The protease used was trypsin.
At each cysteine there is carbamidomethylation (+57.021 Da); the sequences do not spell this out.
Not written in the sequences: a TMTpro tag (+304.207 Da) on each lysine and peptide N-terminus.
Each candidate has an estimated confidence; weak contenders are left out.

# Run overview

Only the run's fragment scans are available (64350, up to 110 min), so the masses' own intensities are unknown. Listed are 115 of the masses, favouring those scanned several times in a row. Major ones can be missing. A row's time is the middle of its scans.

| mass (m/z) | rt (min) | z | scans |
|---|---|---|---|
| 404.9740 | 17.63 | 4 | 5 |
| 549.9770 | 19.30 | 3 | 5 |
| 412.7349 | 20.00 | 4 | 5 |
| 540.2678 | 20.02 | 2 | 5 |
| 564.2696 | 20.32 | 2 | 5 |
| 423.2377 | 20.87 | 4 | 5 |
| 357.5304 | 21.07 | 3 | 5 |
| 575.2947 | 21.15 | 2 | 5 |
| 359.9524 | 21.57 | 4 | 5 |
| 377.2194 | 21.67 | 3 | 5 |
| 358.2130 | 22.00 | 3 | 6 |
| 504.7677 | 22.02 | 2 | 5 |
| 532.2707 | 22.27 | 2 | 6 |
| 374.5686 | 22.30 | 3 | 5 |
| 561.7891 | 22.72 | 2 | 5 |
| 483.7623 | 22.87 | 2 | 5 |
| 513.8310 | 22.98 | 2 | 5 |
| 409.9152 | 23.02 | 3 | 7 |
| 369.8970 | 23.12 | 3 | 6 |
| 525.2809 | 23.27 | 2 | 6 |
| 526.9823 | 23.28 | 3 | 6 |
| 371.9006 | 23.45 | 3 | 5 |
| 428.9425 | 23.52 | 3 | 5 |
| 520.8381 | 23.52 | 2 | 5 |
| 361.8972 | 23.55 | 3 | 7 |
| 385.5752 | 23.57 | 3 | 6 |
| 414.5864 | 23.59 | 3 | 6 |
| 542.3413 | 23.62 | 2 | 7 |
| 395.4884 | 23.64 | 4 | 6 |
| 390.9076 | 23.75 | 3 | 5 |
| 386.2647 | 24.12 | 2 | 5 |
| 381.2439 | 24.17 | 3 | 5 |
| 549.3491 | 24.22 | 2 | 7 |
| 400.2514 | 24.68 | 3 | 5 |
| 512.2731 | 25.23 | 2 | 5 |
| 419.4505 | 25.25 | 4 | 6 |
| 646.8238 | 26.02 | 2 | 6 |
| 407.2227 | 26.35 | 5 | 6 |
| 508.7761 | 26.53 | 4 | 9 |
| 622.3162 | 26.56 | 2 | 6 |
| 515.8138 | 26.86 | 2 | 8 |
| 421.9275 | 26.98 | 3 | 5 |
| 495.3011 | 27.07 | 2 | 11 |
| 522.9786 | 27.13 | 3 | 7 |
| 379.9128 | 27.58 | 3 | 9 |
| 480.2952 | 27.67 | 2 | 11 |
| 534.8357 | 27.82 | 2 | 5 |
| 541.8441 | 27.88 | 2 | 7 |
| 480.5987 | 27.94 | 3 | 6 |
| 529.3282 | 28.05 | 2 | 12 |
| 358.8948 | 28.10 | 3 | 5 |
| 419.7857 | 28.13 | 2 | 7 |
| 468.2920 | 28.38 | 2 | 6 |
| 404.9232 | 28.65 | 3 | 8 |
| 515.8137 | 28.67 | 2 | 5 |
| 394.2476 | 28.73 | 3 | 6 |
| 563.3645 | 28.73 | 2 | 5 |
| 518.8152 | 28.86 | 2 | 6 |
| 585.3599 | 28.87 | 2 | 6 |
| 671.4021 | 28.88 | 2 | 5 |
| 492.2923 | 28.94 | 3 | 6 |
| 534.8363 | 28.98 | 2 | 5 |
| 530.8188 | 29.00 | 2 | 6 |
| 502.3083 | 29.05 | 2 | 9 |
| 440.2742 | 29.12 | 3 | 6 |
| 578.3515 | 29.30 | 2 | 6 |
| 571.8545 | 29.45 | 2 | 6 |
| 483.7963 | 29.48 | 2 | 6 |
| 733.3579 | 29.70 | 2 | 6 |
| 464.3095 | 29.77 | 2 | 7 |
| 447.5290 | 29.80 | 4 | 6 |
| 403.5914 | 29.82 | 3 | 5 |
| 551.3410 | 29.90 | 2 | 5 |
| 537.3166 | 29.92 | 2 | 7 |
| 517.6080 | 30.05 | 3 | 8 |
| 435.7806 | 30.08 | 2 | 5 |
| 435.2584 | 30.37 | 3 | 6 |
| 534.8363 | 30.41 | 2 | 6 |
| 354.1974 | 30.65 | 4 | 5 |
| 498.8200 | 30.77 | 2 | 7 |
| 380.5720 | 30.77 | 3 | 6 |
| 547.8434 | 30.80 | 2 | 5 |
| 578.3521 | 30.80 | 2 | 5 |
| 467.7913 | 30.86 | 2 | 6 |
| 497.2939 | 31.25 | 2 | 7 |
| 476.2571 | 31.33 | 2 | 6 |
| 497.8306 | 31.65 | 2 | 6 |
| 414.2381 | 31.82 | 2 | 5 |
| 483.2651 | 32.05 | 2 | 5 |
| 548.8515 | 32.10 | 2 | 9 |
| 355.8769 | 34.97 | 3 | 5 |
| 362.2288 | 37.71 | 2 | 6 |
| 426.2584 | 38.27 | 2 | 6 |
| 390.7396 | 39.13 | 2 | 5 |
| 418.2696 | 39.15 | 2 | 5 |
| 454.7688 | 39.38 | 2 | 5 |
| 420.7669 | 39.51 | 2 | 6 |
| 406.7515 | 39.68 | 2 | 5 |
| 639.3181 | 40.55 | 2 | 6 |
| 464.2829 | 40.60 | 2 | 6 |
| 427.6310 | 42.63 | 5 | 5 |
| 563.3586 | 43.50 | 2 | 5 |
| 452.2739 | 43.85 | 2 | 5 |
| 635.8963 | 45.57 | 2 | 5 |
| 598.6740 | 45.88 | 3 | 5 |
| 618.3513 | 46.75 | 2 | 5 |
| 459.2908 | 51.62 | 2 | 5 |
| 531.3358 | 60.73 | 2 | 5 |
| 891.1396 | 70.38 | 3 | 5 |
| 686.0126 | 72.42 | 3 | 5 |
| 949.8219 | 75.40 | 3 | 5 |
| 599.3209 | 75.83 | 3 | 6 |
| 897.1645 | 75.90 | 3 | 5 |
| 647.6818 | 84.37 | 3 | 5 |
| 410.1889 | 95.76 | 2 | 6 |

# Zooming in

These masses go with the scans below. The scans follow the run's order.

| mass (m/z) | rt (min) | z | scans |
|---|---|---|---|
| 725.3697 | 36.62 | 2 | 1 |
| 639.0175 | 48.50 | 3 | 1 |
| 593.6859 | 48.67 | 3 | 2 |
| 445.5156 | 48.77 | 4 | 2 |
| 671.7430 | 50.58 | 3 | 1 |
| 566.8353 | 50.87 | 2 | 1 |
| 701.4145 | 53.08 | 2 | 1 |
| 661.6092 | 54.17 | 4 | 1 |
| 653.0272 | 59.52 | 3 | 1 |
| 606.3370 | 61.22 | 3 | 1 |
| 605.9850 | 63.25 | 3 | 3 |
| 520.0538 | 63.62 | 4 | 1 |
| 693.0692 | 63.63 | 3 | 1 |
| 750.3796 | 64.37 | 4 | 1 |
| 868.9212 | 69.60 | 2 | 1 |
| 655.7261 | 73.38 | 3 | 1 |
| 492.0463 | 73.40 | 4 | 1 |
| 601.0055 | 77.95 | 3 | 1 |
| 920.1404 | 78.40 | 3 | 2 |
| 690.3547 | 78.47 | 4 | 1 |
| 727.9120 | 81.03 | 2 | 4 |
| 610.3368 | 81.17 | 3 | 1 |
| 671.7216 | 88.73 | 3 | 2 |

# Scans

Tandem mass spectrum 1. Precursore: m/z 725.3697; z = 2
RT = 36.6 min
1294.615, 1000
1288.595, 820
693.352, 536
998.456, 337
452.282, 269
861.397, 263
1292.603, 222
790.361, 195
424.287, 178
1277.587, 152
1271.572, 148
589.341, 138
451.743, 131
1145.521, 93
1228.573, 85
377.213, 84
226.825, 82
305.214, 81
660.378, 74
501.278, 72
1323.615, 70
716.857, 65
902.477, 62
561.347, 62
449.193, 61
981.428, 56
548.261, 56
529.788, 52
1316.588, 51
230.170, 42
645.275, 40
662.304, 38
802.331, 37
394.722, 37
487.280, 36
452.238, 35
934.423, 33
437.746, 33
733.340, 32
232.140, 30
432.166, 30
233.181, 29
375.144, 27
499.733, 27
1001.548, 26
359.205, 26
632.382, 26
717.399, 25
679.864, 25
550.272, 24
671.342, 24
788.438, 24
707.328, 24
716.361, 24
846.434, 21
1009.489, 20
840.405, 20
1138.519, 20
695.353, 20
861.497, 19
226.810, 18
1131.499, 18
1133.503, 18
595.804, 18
Assignment: FHAGANVGCGR [confident, 99%]
Fragment annotation: y2 at 232.140 | y4 at 449.193 | y5 at 548.261 | y6 at 662.304 | y7 at 733.340 | y8 at 790.361 | y9 at 861.397 | y10 at 998.456 | y10 2+ at 499.733 | b1 at 452.282 | b2 at 589.341 | b3 at 660.378 | b4 at 717.399 | b5 at 788.438 | b5 2+ at 394.722 | b6 at 902.477 | b6 2+ at 451.743 | b7 at 1001.548 | b7 2+ at 501.278 | b8 2+ at 529.788 | y3-NH3 at 375.144 | y4-NH3 at 432.166 | y6-NH3 at 645.275 | y10-NH3 at 981.428 | a1 at 424.287 | a2 at 561.347 | a3 at 632.382 | precursor-H2O 2+ at 716.361 | precursor-NH3 2+ at 716.857 | whole tag at 305.214

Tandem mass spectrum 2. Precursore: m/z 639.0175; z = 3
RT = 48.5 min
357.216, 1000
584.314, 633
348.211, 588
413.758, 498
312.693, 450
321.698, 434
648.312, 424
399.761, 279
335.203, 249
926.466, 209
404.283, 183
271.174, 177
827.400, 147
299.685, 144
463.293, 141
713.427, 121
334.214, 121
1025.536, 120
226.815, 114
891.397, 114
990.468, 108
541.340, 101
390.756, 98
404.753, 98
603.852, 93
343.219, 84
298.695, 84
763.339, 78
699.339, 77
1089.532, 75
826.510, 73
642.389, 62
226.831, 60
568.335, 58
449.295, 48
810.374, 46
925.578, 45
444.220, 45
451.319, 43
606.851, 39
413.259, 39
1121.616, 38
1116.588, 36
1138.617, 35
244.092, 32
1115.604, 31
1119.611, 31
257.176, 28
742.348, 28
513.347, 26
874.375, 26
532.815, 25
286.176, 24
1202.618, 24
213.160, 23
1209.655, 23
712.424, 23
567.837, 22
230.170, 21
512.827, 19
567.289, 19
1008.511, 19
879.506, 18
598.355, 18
Assignment: VHTAIVVQDPTM(ox)QR [confident, 99%]
Fragment annotation: y5 at 648.312 | y6 at 763.339 | y7 at 891.397 | y8 at 990.468 | y9 at 1089.532 | y10 at 1202.618 | b1 at 404.283 | b2 at 541.340 | b2 2+ at 271.174 | b3 at 642.389 | b3 2+ at 321.698 | b4 at 713.427 | b4 2+ at 357.216 | b5 at 826.510 | b5 2+ at 413.758 | b6 at 925.578 | b6 2+ at 463.293 | b7 2+ at 512.827 | y5-CH4SO at 584.314 | y6-CH4SO at 699.339 | y7-CH4SO at 827.400 | y7-NH3 at 874.375 | y8-CH4SO at 926.466 | y9-CH4SO at 1025.536 | y10-CH4SO at 1138.617 | y11-CH4SO at 1209.655 | b3-H2O 2+ at 312.693 | b4-H2O 2+ at 348.211 | b5-H2O 2+ at 404.753 | a2 at 513.347 | int IV at 213.160 | int QD at 244.092 | int TAI at 286.176

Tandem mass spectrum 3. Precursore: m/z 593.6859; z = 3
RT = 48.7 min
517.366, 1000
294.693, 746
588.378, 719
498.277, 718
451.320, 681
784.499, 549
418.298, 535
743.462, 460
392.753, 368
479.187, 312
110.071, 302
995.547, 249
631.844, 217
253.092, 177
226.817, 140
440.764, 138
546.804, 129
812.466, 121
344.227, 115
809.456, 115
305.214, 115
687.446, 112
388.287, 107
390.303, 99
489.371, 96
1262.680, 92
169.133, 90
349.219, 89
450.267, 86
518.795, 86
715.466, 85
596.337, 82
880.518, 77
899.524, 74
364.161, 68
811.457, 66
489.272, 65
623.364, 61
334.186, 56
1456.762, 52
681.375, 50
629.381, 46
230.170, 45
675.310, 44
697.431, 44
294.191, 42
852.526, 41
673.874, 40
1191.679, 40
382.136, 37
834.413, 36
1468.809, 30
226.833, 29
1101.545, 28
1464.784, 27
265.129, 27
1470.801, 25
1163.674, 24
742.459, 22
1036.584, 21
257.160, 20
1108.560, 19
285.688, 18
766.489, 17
Assignment: LVPEHDPVHK [confident, 99%]
Fragment annotation: y1 at 451.320 | y2 at 588.378 | y2 2+ at 294.693 | y3 at 687.446 | y3 2+ at 344.227 | y4 at 784.499 | y4 2+ at 392.753 | y5 at 899.524 | y5 2+ at 450.267 | y6 at 1036.584 | y6 2+ at 518.795 | y8 at 1262.680 | y8 2+ at 631.844 | y9 2+ at 681.375 | b1 at 418.298 | b2 at 517.366 | b4 at 743.462 | b5 at 880.518 | b5 2+ at 440.764 | b6 at 995.547 | b6 2+ at 498.277 | b7 2+ at 546.804 | b8 2+ at 596.337 | y4-H2O at 766.489 | b6-H2O 2+ at 489.272 | a1 at 390.303 | a2 at 489.371 | a4 at 715.466 | a5 at 852.526 | int HD at 253.092 | int PVH at 334.186 | int PEH at 364.161 | int EHD at 382.136 | int PEHD at 479.187 | int PEHDPV at 675.310 | Imm-H at 110.071 | whole tag at 305.214

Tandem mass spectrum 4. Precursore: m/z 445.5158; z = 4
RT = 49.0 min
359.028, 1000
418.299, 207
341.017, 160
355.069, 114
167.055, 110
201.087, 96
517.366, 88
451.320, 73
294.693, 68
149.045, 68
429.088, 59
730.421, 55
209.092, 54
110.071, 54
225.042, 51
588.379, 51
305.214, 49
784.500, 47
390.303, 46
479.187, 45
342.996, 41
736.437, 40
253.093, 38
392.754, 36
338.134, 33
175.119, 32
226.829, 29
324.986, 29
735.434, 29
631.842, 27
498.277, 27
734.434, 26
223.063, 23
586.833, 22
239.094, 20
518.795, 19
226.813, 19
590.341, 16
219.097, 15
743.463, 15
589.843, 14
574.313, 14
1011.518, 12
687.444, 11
The same neutral mass as scan 3, at another charge and at about the same time. Shared peaks include scan 3's y1, y2, y2 2+, y3, y4, y4 2+, y6 2+ and y8 2+.
Assignment: LVPEHDPVHK [confident, 99%]
Fragment annotation: y1 at 451.320 | y2 at 588.379 | y2 2+ at 294.693 | y3 at 687.444 | y4 at 784.500 | y4 2+ at 392.754 | y6 2+ at 518.795 | y8 2+ at 631.842 | b1 at 418.299 | b2 at 517.366 | b4 at 743.463 | b6 2+ at 498.277 | y7-H2O 2+ at 574.313 | a1 at 390.303 | int PEHD at 479.187 | Imm-H at 110.071 | whole tag at 305.214

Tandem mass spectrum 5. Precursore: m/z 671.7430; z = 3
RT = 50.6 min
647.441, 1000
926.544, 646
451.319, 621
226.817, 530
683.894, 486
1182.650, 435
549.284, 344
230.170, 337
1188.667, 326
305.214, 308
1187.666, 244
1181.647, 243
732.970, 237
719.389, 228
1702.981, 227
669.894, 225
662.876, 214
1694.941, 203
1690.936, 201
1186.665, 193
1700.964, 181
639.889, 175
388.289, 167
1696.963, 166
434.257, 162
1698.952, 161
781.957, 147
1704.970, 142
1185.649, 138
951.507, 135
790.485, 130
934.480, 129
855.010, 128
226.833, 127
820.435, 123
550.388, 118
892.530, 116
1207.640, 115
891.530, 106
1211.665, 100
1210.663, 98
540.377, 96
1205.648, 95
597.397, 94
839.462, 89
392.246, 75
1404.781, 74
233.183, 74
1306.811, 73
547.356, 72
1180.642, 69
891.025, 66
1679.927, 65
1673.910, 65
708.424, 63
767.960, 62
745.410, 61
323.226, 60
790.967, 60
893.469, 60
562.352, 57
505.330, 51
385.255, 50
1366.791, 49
Assignment: EDGLTNKPVK [confident, 99%]
Fragment annotation: y1 at 451.319 | y2 at 550.388 | y3 at 647.441 | y4 2+ at 540.377 | y5 2+ at 597.397 | y8 2+ at 732.970 | y9 2+ at 790.485 | b1 at 434.257 | b2 at 549.284 | b4 at 719.389 | b5 at 820.435 | b6 at 934.480 | b7 at 1366.791 | b7 2+ at 683.894 | b9 2+ at 781.957 | whole tag at 305.214

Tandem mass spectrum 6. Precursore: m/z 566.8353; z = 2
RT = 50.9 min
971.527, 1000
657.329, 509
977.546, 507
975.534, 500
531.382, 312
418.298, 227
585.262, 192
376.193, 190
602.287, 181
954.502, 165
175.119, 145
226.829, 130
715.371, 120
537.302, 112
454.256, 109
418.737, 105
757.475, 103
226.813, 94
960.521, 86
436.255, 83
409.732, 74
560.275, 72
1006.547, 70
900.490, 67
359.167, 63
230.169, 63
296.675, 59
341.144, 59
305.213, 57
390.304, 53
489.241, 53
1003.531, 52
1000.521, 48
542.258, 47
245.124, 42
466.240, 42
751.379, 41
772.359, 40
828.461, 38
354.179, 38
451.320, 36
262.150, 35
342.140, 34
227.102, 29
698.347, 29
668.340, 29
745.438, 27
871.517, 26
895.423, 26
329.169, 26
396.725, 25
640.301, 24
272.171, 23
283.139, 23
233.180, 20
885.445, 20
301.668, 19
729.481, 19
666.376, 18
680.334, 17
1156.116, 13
Assignment: LLPENSR [probable, 95%]
Fragment annotation: y1 at 175.119 | y2 at 262.150 | y3 at 376.193 | y5 at 602.287 | y6 at 715.371 | b1 at 418.298 | b2 at 531.382 | b4 at 757.475 | b5 at 871.517 | y2-NH3 at 245.124 | y3-NH3 at 359.167 | y5-NH3 at 585.262 | y6-NH3 at 698.347 | a1 at 390.304 | a4 at 729.481 | int PEN at 341.144 | whole tag at 305.213

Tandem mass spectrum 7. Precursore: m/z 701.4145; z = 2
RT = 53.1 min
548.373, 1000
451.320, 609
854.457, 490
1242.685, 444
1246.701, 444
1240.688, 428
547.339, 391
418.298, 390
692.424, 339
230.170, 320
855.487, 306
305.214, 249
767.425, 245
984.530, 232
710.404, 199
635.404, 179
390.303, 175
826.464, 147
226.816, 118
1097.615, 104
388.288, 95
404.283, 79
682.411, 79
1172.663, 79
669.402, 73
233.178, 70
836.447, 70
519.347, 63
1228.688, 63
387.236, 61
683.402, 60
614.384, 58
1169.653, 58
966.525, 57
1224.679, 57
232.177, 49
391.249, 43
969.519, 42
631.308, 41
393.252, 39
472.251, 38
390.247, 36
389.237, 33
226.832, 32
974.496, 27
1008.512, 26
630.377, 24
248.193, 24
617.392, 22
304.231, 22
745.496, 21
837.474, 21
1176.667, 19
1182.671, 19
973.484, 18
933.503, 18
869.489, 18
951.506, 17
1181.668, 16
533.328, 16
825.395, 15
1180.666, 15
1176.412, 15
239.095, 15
Assignment: LEYGSPK [confident, 99%]
Fragment annotation: y1 at 451.320 | y2 at 548.373 | y3 at 635.404 | y4 at 692.424 | y5 at 855.487 | y6 at 984.530 | b1 at 418.298 | b2 at 547.339 | b3 at 710.404 | b4 at 767.425 | b5 at 854.457 | b6 at 951.506 | y3-H2O at 617.392 | y5-H2O at 837.474 | y6-H2O at 966.525 | b5-H2O at 836.447 | b6-H2O at 933.503 | a1 at 390.303 | a2 at 519.347 | a3 at 682.411 | a5 at 826.464 | whole tag at 305.214

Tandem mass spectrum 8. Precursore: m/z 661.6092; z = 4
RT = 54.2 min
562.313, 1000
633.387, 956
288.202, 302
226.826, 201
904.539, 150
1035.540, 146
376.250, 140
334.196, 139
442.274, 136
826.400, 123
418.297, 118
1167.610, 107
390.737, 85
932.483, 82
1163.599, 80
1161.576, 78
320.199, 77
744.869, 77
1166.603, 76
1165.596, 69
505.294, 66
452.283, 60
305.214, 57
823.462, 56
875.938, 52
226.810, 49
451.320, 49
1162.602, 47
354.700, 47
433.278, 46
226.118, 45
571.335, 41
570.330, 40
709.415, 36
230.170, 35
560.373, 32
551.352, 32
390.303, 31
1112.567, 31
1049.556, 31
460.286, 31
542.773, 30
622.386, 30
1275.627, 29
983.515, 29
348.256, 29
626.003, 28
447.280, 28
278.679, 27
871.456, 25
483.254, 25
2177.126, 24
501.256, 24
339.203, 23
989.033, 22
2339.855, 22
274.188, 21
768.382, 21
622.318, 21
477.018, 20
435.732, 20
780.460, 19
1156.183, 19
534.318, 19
Assignment: HPQILVYTSQTNERPDATIR [probable, 90%]
Fragment annotation: y2 at 288.202 | y4 at 460.286 | y13 2+ at 744.869 | y14 2+ at 826.400 | y15 2+ at 875.938 | y16 2+ at 932.483 | y17 2+ at 989.033 | b1 at 442.274 | b3 2+ at 334.196 | b4 at 780.460 | b4 2+ at 390.737 | b5 2+ at 447.280 | whole tag at 305.214
Another precursor seems to contribute: FVASNPDIR/2 at m/z 661.87, with b2 at 551.352 | b3 at 622.386 | b4 at 709.415 | b5 at 823.462 | y8 at 871.456 | b7 at 1035.540

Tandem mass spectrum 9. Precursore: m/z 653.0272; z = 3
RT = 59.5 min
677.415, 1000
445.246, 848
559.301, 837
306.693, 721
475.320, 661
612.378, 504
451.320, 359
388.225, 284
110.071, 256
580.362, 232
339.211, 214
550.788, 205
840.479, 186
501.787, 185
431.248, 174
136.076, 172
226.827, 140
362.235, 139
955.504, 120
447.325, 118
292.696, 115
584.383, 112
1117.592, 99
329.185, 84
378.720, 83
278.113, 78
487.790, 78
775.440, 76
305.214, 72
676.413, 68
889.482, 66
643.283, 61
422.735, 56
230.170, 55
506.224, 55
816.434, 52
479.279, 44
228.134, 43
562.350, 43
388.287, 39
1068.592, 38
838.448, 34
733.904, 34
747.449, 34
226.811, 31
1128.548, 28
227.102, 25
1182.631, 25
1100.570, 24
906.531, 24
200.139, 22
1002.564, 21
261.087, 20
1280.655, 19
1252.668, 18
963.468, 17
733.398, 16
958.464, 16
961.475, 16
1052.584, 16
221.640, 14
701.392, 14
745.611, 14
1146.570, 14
Assignment: GIHYNLDYPEK [confident, 99%]
Fragment annotation: y1 at 451.320 | y2 at 580.362 | y3 at 677.415 | y3 2+ at 339.211 | y4 at 840.479 | y5 at 955.504 | y6 at 1068.592 | y7 at 1182.631 | b1 at 362.235 | b2 at 475.320 | b3 at 612.378 | b3 2+ at 306.693 | b4 at 775.440 | b4 2+ at 388.225 | b5 at 889.482 | b5 2+ at 445.246 | b6 at 1002.564 | b6 2+ at 501.787 | b7 at 1117.592 | b7 2+ at 559.301 | b8 at 1280.655 | y2-H2O at 562.350 | b7-NH3 at 1100.570 | b7-NH3 2+ at 550.788 | a2 at 447.325 | a3 at 584.383 | a4 at 747.449 | a8 at 1252.668 | int NL-CO at 200.139 | int PE at 227.102 | int NL at 228.134 | int YN at 278.113 | int YNLD at 506.224 | Imm-H at 110.071 | Imm-Y at 136.076 | whole tag at 305.214

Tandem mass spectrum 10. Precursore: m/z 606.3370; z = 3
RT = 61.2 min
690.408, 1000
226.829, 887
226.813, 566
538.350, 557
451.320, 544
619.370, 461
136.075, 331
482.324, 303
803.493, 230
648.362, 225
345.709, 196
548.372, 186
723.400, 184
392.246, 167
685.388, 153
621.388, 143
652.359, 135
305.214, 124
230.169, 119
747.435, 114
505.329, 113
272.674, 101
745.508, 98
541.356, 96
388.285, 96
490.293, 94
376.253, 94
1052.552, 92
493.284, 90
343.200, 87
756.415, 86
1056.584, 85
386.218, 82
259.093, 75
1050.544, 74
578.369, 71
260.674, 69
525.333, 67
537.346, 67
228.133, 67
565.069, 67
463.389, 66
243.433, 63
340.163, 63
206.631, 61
Assignment: SINALEEAM(ox)SK [confident, 99%]
Fragment annotation: y1 at 451.320 | y2 at 538.350 | y3 at 685.388 | y3 2+ at 343.200 | y4 at 756.415 | b1 at 392.246 | b2 at 505.329 | b3 at 619.370 | b4 at 690.408 | b5 at 803.493 | y2-H2O 2+ at 260.674 | y3-CH4SO at 621.388 | int IN at 228.133 | int EE at 259.093 | whole tag at 305.214

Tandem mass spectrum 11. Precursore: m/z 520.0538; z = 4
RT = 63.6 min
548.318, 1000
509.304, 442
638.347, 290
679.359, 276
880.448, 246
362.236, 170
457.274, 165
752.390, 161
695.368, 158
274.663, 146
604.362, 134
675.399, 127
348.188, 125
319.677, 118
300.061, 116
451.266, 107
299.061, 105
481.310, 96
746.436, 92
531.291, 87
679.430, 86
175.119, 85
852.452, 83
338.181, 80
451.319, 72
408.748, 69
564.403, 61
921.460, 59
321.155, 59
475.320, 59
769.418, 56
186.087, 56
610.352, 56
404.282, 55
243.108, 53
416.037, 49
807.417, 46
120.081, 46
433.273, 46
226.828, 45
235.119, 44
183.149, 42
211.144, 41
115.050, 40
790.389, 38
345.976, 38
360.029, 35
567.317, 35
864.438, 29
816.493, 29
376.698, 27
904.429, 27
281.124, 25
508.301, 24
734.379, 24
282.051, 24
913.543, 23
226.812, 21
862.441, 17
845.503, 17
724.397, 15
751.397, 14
Assignment: VAEAAVVGYPHDIK [confident, 99%]
Fragment annotation: y1 at 451.319 | y2 at 564.403 | y3 at 679.430 | y4 at 816.493 | y4 2+ at 408.748 | y5 at 913.543 | y5 2+ at 457.274 | y7 2+ at 567.317 | b1 at 404.282 | b2 at 475.320 | b3 at 604.362 | b4 at 675.399 | b5 at 746.436 | b6 at 845.503
Another precursor seems to contribute: GFEGGQMPLYR/3 at m/z 520.27, with y1 at 175.119 | y2 at 338.181 | y3 at 451.266 | b2 at 509.304 | y4 at 548.318 | b3 at 638.347 | y5 at 679.359 | b4 at 695.368 | b5 at 752.390 | y6 at 807.417 | y7 at 864.438 | b6 at 880.448 | y8 at 921.460

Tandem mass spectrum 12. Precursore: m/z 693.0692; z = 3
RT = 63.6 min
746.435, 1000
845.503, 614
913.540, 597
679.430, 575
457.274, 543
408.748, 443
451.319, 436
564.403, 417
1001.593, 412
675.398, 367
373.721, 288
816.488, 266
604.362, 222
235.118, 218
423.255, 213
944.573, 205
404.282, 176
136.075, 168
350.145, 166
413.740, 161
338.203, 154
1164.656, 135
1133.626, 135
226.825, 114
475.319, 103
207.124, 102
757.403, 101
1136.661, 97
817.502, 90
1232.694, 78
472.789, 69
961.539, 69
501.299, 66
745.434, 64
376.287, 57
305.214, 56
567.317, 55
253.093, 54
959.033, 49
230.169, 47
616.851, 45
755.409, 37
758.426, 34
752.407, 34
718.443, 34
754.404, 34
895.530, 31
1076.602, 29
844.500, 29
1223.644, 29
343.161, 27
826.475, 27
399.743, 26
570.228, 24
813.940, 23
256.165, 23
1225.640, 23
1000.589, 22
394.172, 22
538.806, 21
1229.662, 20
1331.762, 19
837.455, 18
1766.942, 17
The same neutral mass as scan 11, at another charge and at about the same time. Shared peaks include that scan's y1, y2, y3, y4, y4 2+, y5, y5 2+ and y7 2+.
Assignment: VAEAAVVGYPHDIK [confident, 99%]
Fragment annotation: y1 at 451.319 | y2 at 564.403 | y3 at 679.430 | y4 at 816.488 | y4 2+ at 408.748 | y5 at 913.540 | y5 2+ at 457.274 | y6 at 1076.602 | y6 2+ at 538.806 | y7 at 1133.626 | y7 2+ at 567.317 | y8 at 1232.694 | y8 2+ at 616.851 | y9 at 1331.762 | y13 2+ at 837.455 | b1 at 404.282 | b2 at 475.319 | b3 at 604.362 | b4 at 675.398 | b5 at 746.435 | b6 at 845.503 | b7 at 944.573 | b8 at 1001.593 | b9 at 1164.656 | b12 2+ at 757.403 | b13 2+ at 813.940 | y4-H2O 2+ at 399.743 | y5-H2O at 895.530 | a1 at 376.287 | a5 at 718.443 | a9 at 1136.661 | int PH-CO at 207.124 | int PH at 235.118 | int HD at 253.093 | int VVG at 256.165 | int AEAA at 343.161 | int PHD at 350.145 | Imm-Y at 136.075 | whole tag at 305.214

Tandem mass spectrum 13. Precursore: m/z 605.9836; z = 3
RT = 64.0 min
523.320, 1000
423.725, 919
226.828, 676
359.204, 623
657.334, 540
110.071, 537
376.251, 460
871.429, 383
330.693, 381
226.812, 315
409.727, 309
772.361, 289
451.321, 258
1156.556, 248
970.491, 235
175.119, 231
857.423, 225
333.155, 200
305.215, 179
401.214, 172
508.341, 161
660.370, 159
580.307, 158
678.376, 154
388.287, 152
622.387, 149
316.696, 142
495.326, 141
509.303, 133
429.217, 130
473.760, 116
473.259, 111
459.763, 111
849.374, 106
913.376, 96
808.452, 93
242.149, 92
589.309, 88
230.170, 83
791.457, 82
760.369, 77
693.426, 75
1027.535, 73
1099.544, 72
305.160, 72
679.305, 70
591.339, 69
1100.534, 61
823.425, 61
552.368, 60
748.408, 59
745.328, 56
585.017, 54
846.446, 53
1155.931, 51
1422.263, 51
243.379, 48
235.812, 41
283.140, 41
Assignment: AFHGEVVDYATFR [confident, 99%]
Fragment annotation: y1 at 175.119 | y5 at 657.334 | y6 at 772.361 | y7 at 871.429 | y8 at 970.491 | y9 at 1099.544 | y10 at 1156.556 | b1 at 376.251 | b2 at 523.320 | b3 2+ at 330.693 | b4 2+ at 359.204 | b5 at 846.446 | b5 2+ at 423.725 | b6 2+ at 473.259 | b8 2+ at 580.307 | y2-NH3 at 305.160 | a2 at 495.326 | Imm-H at 110.071 | whole tag at 305.215 | b6 2+ 13C at 473.760

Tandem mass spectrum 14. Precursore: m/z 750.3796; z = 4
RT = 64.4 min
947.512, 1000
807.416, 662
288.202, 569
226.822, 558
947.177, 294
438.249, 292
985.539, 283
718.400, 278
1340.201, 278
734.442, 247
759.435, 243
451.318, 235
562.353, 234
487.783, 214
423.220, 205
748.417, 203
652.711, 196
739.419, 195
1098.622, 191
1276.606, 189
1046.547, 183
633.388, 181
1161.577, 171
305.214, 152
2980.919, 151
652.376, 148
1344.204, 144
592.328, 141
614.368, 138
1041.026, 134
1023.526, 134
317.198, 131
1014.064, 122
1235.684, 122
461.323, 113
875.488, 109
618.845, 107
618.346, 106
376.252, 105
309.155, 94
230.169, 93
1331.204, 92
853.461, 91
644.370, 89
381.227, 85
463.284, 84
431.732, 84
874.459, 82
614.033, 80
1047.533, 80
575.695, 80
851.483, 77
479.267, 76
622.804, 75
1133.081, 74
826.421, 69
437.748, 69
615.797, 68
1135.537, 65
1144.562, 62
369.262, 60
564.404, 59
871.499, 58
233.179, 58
Assignment: none found

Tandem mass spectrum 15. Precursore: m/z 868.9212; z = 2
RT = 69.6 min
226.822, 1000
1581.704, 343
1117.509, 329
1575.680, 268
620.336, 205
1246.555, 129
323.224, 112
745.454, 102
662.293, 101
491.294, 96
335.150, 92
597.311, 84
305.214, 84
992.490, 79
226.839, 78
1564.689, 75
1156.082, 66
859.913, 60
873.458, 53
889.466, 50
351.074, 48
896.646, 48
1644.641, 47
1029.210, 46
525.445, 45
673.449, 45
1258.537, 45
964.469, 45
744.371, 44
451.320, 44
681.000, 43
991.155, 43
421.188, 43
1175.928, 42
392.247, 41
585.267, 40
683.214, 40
Assignment: WEPATWPTECR [confident, 99%]
Fragment annotation: y2 at 335.150 | y5 at 662.293 | y9 at 1117.509 | y10 at 1246.555 | b1 at 491.294 | b2 at 620.336 | b5 at 889.466 | precursor-H2O 2+ at 859.913 | whole tag at 305.214

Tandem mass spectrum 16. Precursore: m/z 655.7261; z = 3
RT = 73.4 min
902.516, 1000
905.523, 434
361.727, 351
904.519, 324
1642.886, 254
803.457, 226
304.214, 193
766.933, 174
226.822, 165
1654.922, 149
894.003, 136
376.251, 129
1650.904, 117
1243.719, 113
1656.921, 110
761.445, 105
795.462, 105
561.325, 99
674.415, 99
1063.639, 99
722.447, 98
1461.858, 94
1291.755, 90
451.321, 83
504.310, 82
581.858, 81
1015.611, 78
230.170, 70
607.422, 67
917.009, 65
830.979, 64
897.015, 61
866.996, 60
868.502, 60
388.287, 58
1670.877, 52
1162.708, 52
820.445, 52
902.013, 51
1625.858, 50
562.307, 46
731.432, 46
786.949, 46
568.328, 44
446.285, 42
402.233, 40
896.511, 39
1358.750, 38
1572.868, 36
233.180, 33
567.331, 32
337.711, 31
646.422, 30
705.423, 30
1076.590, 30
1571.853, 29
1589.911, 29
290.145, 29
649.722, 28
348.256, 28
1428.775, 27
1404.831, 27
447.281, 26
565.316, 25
Assignment: AQGIEVLLDDRK [confident, 99%]
Fragment annotation: y1 at 451.321 | y2 at 607.422 | y2 2+ at 304.214 | y3 at 722.447 | y3 2+ at 361.727 | y6 at 1063.639 | y7 at 1162.708 | y7 2+ at 581.858 | y8 at 1291.755 | y9 at 1404.831 | y10 at 1461.858 | y10 2+ at 731.432 | y11 at 1589.911 | y11 2+ at 795.462 | b1 at 376.251 | b2 at 504.310 | b4 at 674.415 | b5 at 803.457 | b7 at 1015.611 | b9 at 1243.719 | b10 at 1358.750 | y3-NH3 at 705.423 | y4-NH3 at 820.445 | y11-NH3 2+ at 786.949 | a1 at 348.256 | a4 at 646.422 | precursor-H2O 3+ at 649.722

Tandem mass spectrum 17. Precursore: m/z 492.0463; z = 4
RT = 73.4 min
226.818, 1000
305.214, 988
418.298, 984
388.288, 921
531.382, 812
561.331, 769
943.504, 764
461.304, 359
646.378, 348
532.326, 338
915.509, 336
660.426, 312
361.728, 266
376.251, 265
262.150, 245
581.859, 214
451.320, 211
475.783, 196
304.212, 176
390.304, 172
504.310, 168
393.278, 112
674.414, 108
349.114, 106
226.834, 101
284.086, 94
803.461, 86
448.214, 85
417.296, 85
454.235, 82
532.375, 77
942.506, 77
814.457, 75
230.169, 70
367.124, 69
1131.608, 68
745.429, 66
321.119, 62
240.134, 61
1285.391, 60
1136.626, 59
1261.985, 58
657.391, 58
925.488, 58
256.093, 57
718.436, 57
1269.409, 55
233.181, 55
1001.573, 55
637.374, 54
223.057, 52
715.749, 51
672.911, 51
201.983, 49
Same neutral mass as scan 16, in a different charge state and at about the same time. The peaks in common include scan 16's b1, b2, b4, b5, y1, y2 2+, y3 2+ and y7 2+.
Assignment: AQGIEVLLDDRK [confident, 99%]
Fragment annotation: y1 at 451.320 | y2 2+ at 304.212 | y3 2+ at 361.728 | y5 2+ at 475.783 | y6 2+ at 532.326 | y7 2+ at 581.859 | y8 2+ at 646.378 | b1 at 376.251 | b2 at 504.310 | b3 at 561.331 | b4 at 674.414 | b5 at 803.461 | y8-H2O 2+ at 637.374 | b4-NH3 at 657.391 | whole tag at 305.214

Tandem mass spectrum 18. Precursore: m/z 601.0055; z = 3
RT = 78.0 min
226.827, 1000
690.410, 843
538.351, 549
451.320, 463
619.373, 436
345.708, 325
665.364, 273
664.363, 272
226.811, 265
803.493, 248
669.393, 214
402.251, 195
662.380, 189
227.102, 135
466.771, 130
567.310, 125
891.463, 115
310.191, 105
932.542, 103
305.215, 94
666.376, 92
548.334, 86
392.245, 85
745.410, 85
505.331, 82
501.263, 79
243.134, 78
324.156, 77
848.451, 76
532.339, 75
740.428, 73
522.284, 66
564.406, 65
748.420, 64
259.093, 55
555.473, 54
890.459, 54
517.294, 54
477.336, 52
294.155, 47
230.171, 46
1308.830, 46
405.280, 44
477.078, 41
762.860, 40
Compared with scan 10, this peptide measures about 15.99 Da lighter. The peaks in common include that scan's b1, b2, b3, b4, b5, y1 and y2. Moved by the same mass: that scan's y3 to 669.393, y4 to 740.428.
Assignment: SINALEEAMSK [confident, 99%]
Fragment annotation: y1 at 451.320 | y2 at 538.351 | y3 at 669.393 | y4 at 740.428 | b1 at 392.245 | b2 at 505.331 | b3 at 619.373 | b4 at 690.410 | b5 at 803.493 | b6 at 932.542 | a2 at 477.336 | int LE at 243.134 | int EE at 259.093 | whole tag at 305.215

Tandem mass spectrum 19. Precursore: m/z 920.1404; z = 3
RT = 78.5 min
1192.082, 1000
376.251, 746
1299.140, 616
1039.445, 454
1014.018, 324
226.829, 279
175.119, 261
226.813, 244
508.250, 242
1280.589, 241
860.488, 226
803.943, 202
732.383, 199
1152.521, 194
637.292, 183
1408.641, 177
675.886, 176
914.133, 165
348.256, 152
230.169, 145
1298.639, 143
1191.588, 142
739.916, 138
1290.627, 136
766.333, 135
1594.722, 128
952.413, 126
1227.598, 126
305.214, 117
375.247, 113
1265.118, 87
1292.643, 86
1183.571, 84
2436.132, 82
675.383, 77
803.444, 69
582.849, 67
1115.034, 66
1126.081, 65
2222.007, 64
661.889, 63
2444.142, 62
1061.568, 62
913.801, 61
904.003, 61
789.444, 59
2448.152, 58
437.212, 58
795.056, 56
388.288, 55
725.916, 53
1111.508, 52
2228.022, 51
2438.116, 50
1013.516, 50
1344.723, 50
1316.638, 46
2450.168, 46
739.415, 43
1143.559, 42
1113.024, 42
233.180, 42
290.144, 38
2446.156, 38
Assignment: APGSDKWQQISWEEAFDR [confident, 99%]
Fragment annotation: y1 at 175.119 | y2 at 290.144 | y3 at 437.212 | y4 at 508.250 | y5 at 637.292 | y6 at 766.333 | y7 at 952.413 | y8 at 1039.445 | y9 at 1152.521 | y10 at 1280.589 | y11 at 1408.641 | y12 at 1594.722 | y13 2+ at 1014.018 | y16 2+ at 1143.559 | y17 2+ at 1192.082 | y17 3+ at 795.056 | b1 at 376.251 | b5 at 732.383 | b6 2+ at 582.849 | b7 2+ at 675.886 | b8 2+ at 739.916 | b9 2+ at 803.943 | b10 2+ at 860.488 | b11 2+ at 904.003 | b13 2+ at 1061.568 | b14 2+ at 1126.081 | b17 2+ at 1292.643 | y17-NH3 2+ at 1183.571 | a1 at 348.256 | precursor-H2O 3+ at 914.133 | int PGSDK at 789.444 | whole tag at 305.214

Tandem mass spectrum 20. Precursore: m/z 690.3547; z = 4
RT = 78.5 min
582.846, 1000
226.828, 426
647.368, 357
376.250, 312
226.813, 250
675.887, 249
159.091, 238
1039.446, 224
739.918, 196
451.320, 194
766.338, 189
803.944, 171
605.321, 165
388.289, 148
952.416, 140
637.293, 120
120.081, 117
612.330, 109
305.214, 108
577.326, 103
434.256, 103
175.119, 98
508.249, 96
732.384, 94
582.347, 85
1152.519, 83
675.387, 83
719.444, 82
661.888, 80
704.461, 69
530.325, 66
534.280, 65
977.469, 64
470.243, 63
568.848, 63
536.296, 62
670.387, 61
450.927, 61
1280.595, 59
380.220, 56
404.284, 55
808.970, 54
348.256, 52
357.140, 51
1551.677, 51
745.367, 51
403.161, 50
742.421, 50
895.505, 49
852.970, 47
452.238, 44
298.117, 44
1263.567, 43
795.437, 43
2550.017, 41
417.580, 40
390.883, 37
Same neutral mass as scan 19, in a different charge state and at about the same time. The peaks in common include that scan's b9 2+, y1, y4, y5, y6, y7, y8 and y10.
Assignment: APGSDKWQQISWEEAFDR [confident, 99%]
Fragment annotation: y1 at 175.119 | y4 at 508.249 | y5 at 637.293 | y6 at 766.338 | y7 at 952.416 | y8 at 1039.446 | y10 at 1280.595 | b1 at 376.250 | b3 at 530.325 | b5 at 732.384 | b6 2+ at 582.846 | b7 2+ at 675.887 | b8 2+ at 739.918 | b9 2+ at 803.944 | y10-NH3 at 1263.567 | b9-NH3 2+ at 795.437 | a1 at 348.256 | int PGSD at 357.140 | int SWE at 403.161 | Imm-F at 120.081 | Imm-W at 159.091 | whole tag at 305.214

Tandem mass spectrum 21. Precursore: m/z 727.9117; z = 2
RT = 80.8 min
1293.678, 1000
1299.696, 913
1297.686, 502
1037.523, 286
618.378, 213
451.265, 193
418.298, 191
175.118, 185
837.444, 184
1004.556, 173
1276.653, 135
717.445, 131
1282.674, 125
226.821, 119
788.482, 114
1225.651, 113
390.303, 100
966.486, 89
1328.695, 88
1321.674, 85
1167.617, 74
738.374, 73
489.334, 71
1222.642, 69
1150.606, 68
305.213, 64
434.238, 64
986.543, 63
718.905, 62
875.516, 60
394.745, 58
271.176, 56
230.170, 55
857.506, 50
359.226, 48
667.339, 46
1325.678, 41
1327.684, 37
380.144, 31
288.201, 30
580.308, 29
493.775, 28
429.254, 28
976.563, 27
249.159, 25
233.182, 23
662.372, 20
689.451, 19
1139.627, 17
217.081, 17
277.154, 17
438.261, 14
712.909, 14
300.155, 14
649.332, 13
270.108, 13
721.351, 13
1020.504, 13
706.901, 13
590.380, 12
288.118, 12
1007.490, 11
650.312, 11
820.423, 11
Assignment: LAEVASEYLR [confident, 99%]
Fragment annotation: y1 at 175.118 | y2 at 288.201 | y3 at 451.265 | y4 at 580.308 | y5 at 667.339 | y6 at 738.374 | y7 at 837.444 | y8 at 966.486 | y9 at 1037.523 | b1 at 418.298 | b2 at 489.334 | b3 at 618.378 | b4 at 717.445 | b5 at 788.482 | b6 at 875.516 | b7 at 1004.556 | b8 at 1167.617 | y2-NH3 at 271.176 | y3-NH3 at 434.238 | y5-H2O at 649.332 | y5-NH3 at 650.312 | y6-NH3 at 721.351 | y7-NH3 at 820.423 | y9-NH3 at 1020.504 | b6-H2O at 857.506 | b7-H2O at 986.543 | a1 at 390.303 | a3 at 590.380 | a4 at 689.451 | a7 at 976.563 | a8 at 1139.627 | precursor-H2O 2+ at 718.905 | int SE at 217.081 | int YL-CO at 249.159 | int ASE-H2O at 270.108 | int YL at 277.154 | int ASE at 288.118 | int AEV at 300.155 | int SEY at 380.144 | whole tag at 305.213

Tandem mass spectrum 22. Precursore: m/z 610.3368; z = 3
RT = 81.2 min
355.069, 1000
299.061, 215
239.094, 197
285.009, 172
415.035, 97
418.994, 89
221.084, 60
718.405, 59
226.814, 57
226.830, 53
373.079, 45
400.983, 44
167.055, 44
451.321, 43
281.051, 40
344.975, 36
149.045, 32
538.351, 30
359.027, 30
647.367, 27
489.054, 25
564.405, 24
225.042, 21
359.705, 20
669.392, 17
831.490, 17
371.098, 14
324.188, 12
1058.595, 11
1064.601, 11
Assignment: S(fo)INALEEAMSK [possible, 40%]; else something else [possible, 60%]
Fragment annotation: y1 at 451.321 | y2 at 538.351 | y3 at 669.392 | b3 at 647.367 | b4 at 718.405 | b5 at 831.490

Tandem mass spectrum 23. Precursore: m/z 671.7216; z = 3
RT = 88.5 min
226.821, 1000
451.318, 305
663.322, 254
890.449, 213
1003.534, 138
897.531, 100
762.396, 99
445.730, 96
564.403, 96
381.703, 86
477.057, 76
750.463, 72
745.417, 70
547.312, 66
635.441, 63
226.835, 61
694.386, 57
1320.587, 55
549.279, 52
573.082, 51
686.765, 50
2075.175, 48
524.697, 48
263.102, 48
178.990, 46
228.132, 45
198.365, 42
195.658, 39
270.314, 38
Assignment: EN(deam)NVQIIFDALK [probable, 95%]
Fragment annotation: y1 at 451.318 | y2 at 564.403 | y3 at 635.441 | y4 at 750.463 | y5 at 897.531 | b2 at 549.279 | b3 at 663.322 | b4 at 762.396 | b5 at 890.449 | b6 at 1003.534 | int VQ at 228.132 | int FD at 263.102

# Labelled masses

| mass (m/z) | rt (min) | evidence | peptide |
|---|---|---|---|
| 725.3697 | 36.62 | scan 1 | FHAGANVGCGR |
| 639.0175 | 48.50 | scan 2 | VHTAIVVQDPTM(ox)QR |
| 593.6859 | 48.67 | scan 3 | LVPEHDPVHK |
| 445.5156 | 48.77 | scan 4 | LVPEHDPVHK |
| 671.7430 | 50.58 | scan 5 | EDGLTNKPVK |
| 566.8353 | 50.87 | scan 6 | LLPENSR |
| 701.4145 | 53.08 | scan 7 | LEYGSPK |
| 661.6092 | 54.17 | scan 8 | HPQILVYTSQTNERPDATIR |
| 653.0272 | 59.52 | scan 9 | GIHYNLDYPEK |
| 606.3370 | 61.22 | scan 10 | SINALEEAM(ox)SK |
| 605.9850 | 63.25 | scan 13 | AFHGEVVDYATFR |
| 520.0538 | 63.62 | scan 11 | VAEAAVVGYPHDIK |
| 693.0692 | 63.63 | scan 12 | VAEAAVVGYPHDIK |
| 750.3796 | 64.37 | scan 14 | unknown |
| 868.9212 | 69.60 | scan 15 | WEPATWPTECR |
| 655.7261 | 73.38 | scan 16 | AQGIEVLLDDRK |
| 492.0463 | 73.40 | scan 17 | AQGIEVLLDDRK |
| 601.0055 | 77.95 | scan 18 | SINALEEAMSK |
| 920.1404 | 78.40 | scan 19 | APGSDKWQQISWEEAFDR |
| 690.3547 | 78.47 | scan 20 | APGSDKWQQISWEEAFDR |
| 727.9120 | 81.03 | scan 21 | LAEVASEYLR |
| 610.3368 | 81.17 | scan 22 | S(fo)INALEEAMSK (only a guess) |
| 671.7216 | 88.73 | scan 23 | EN(deam)NVQIIFDALK |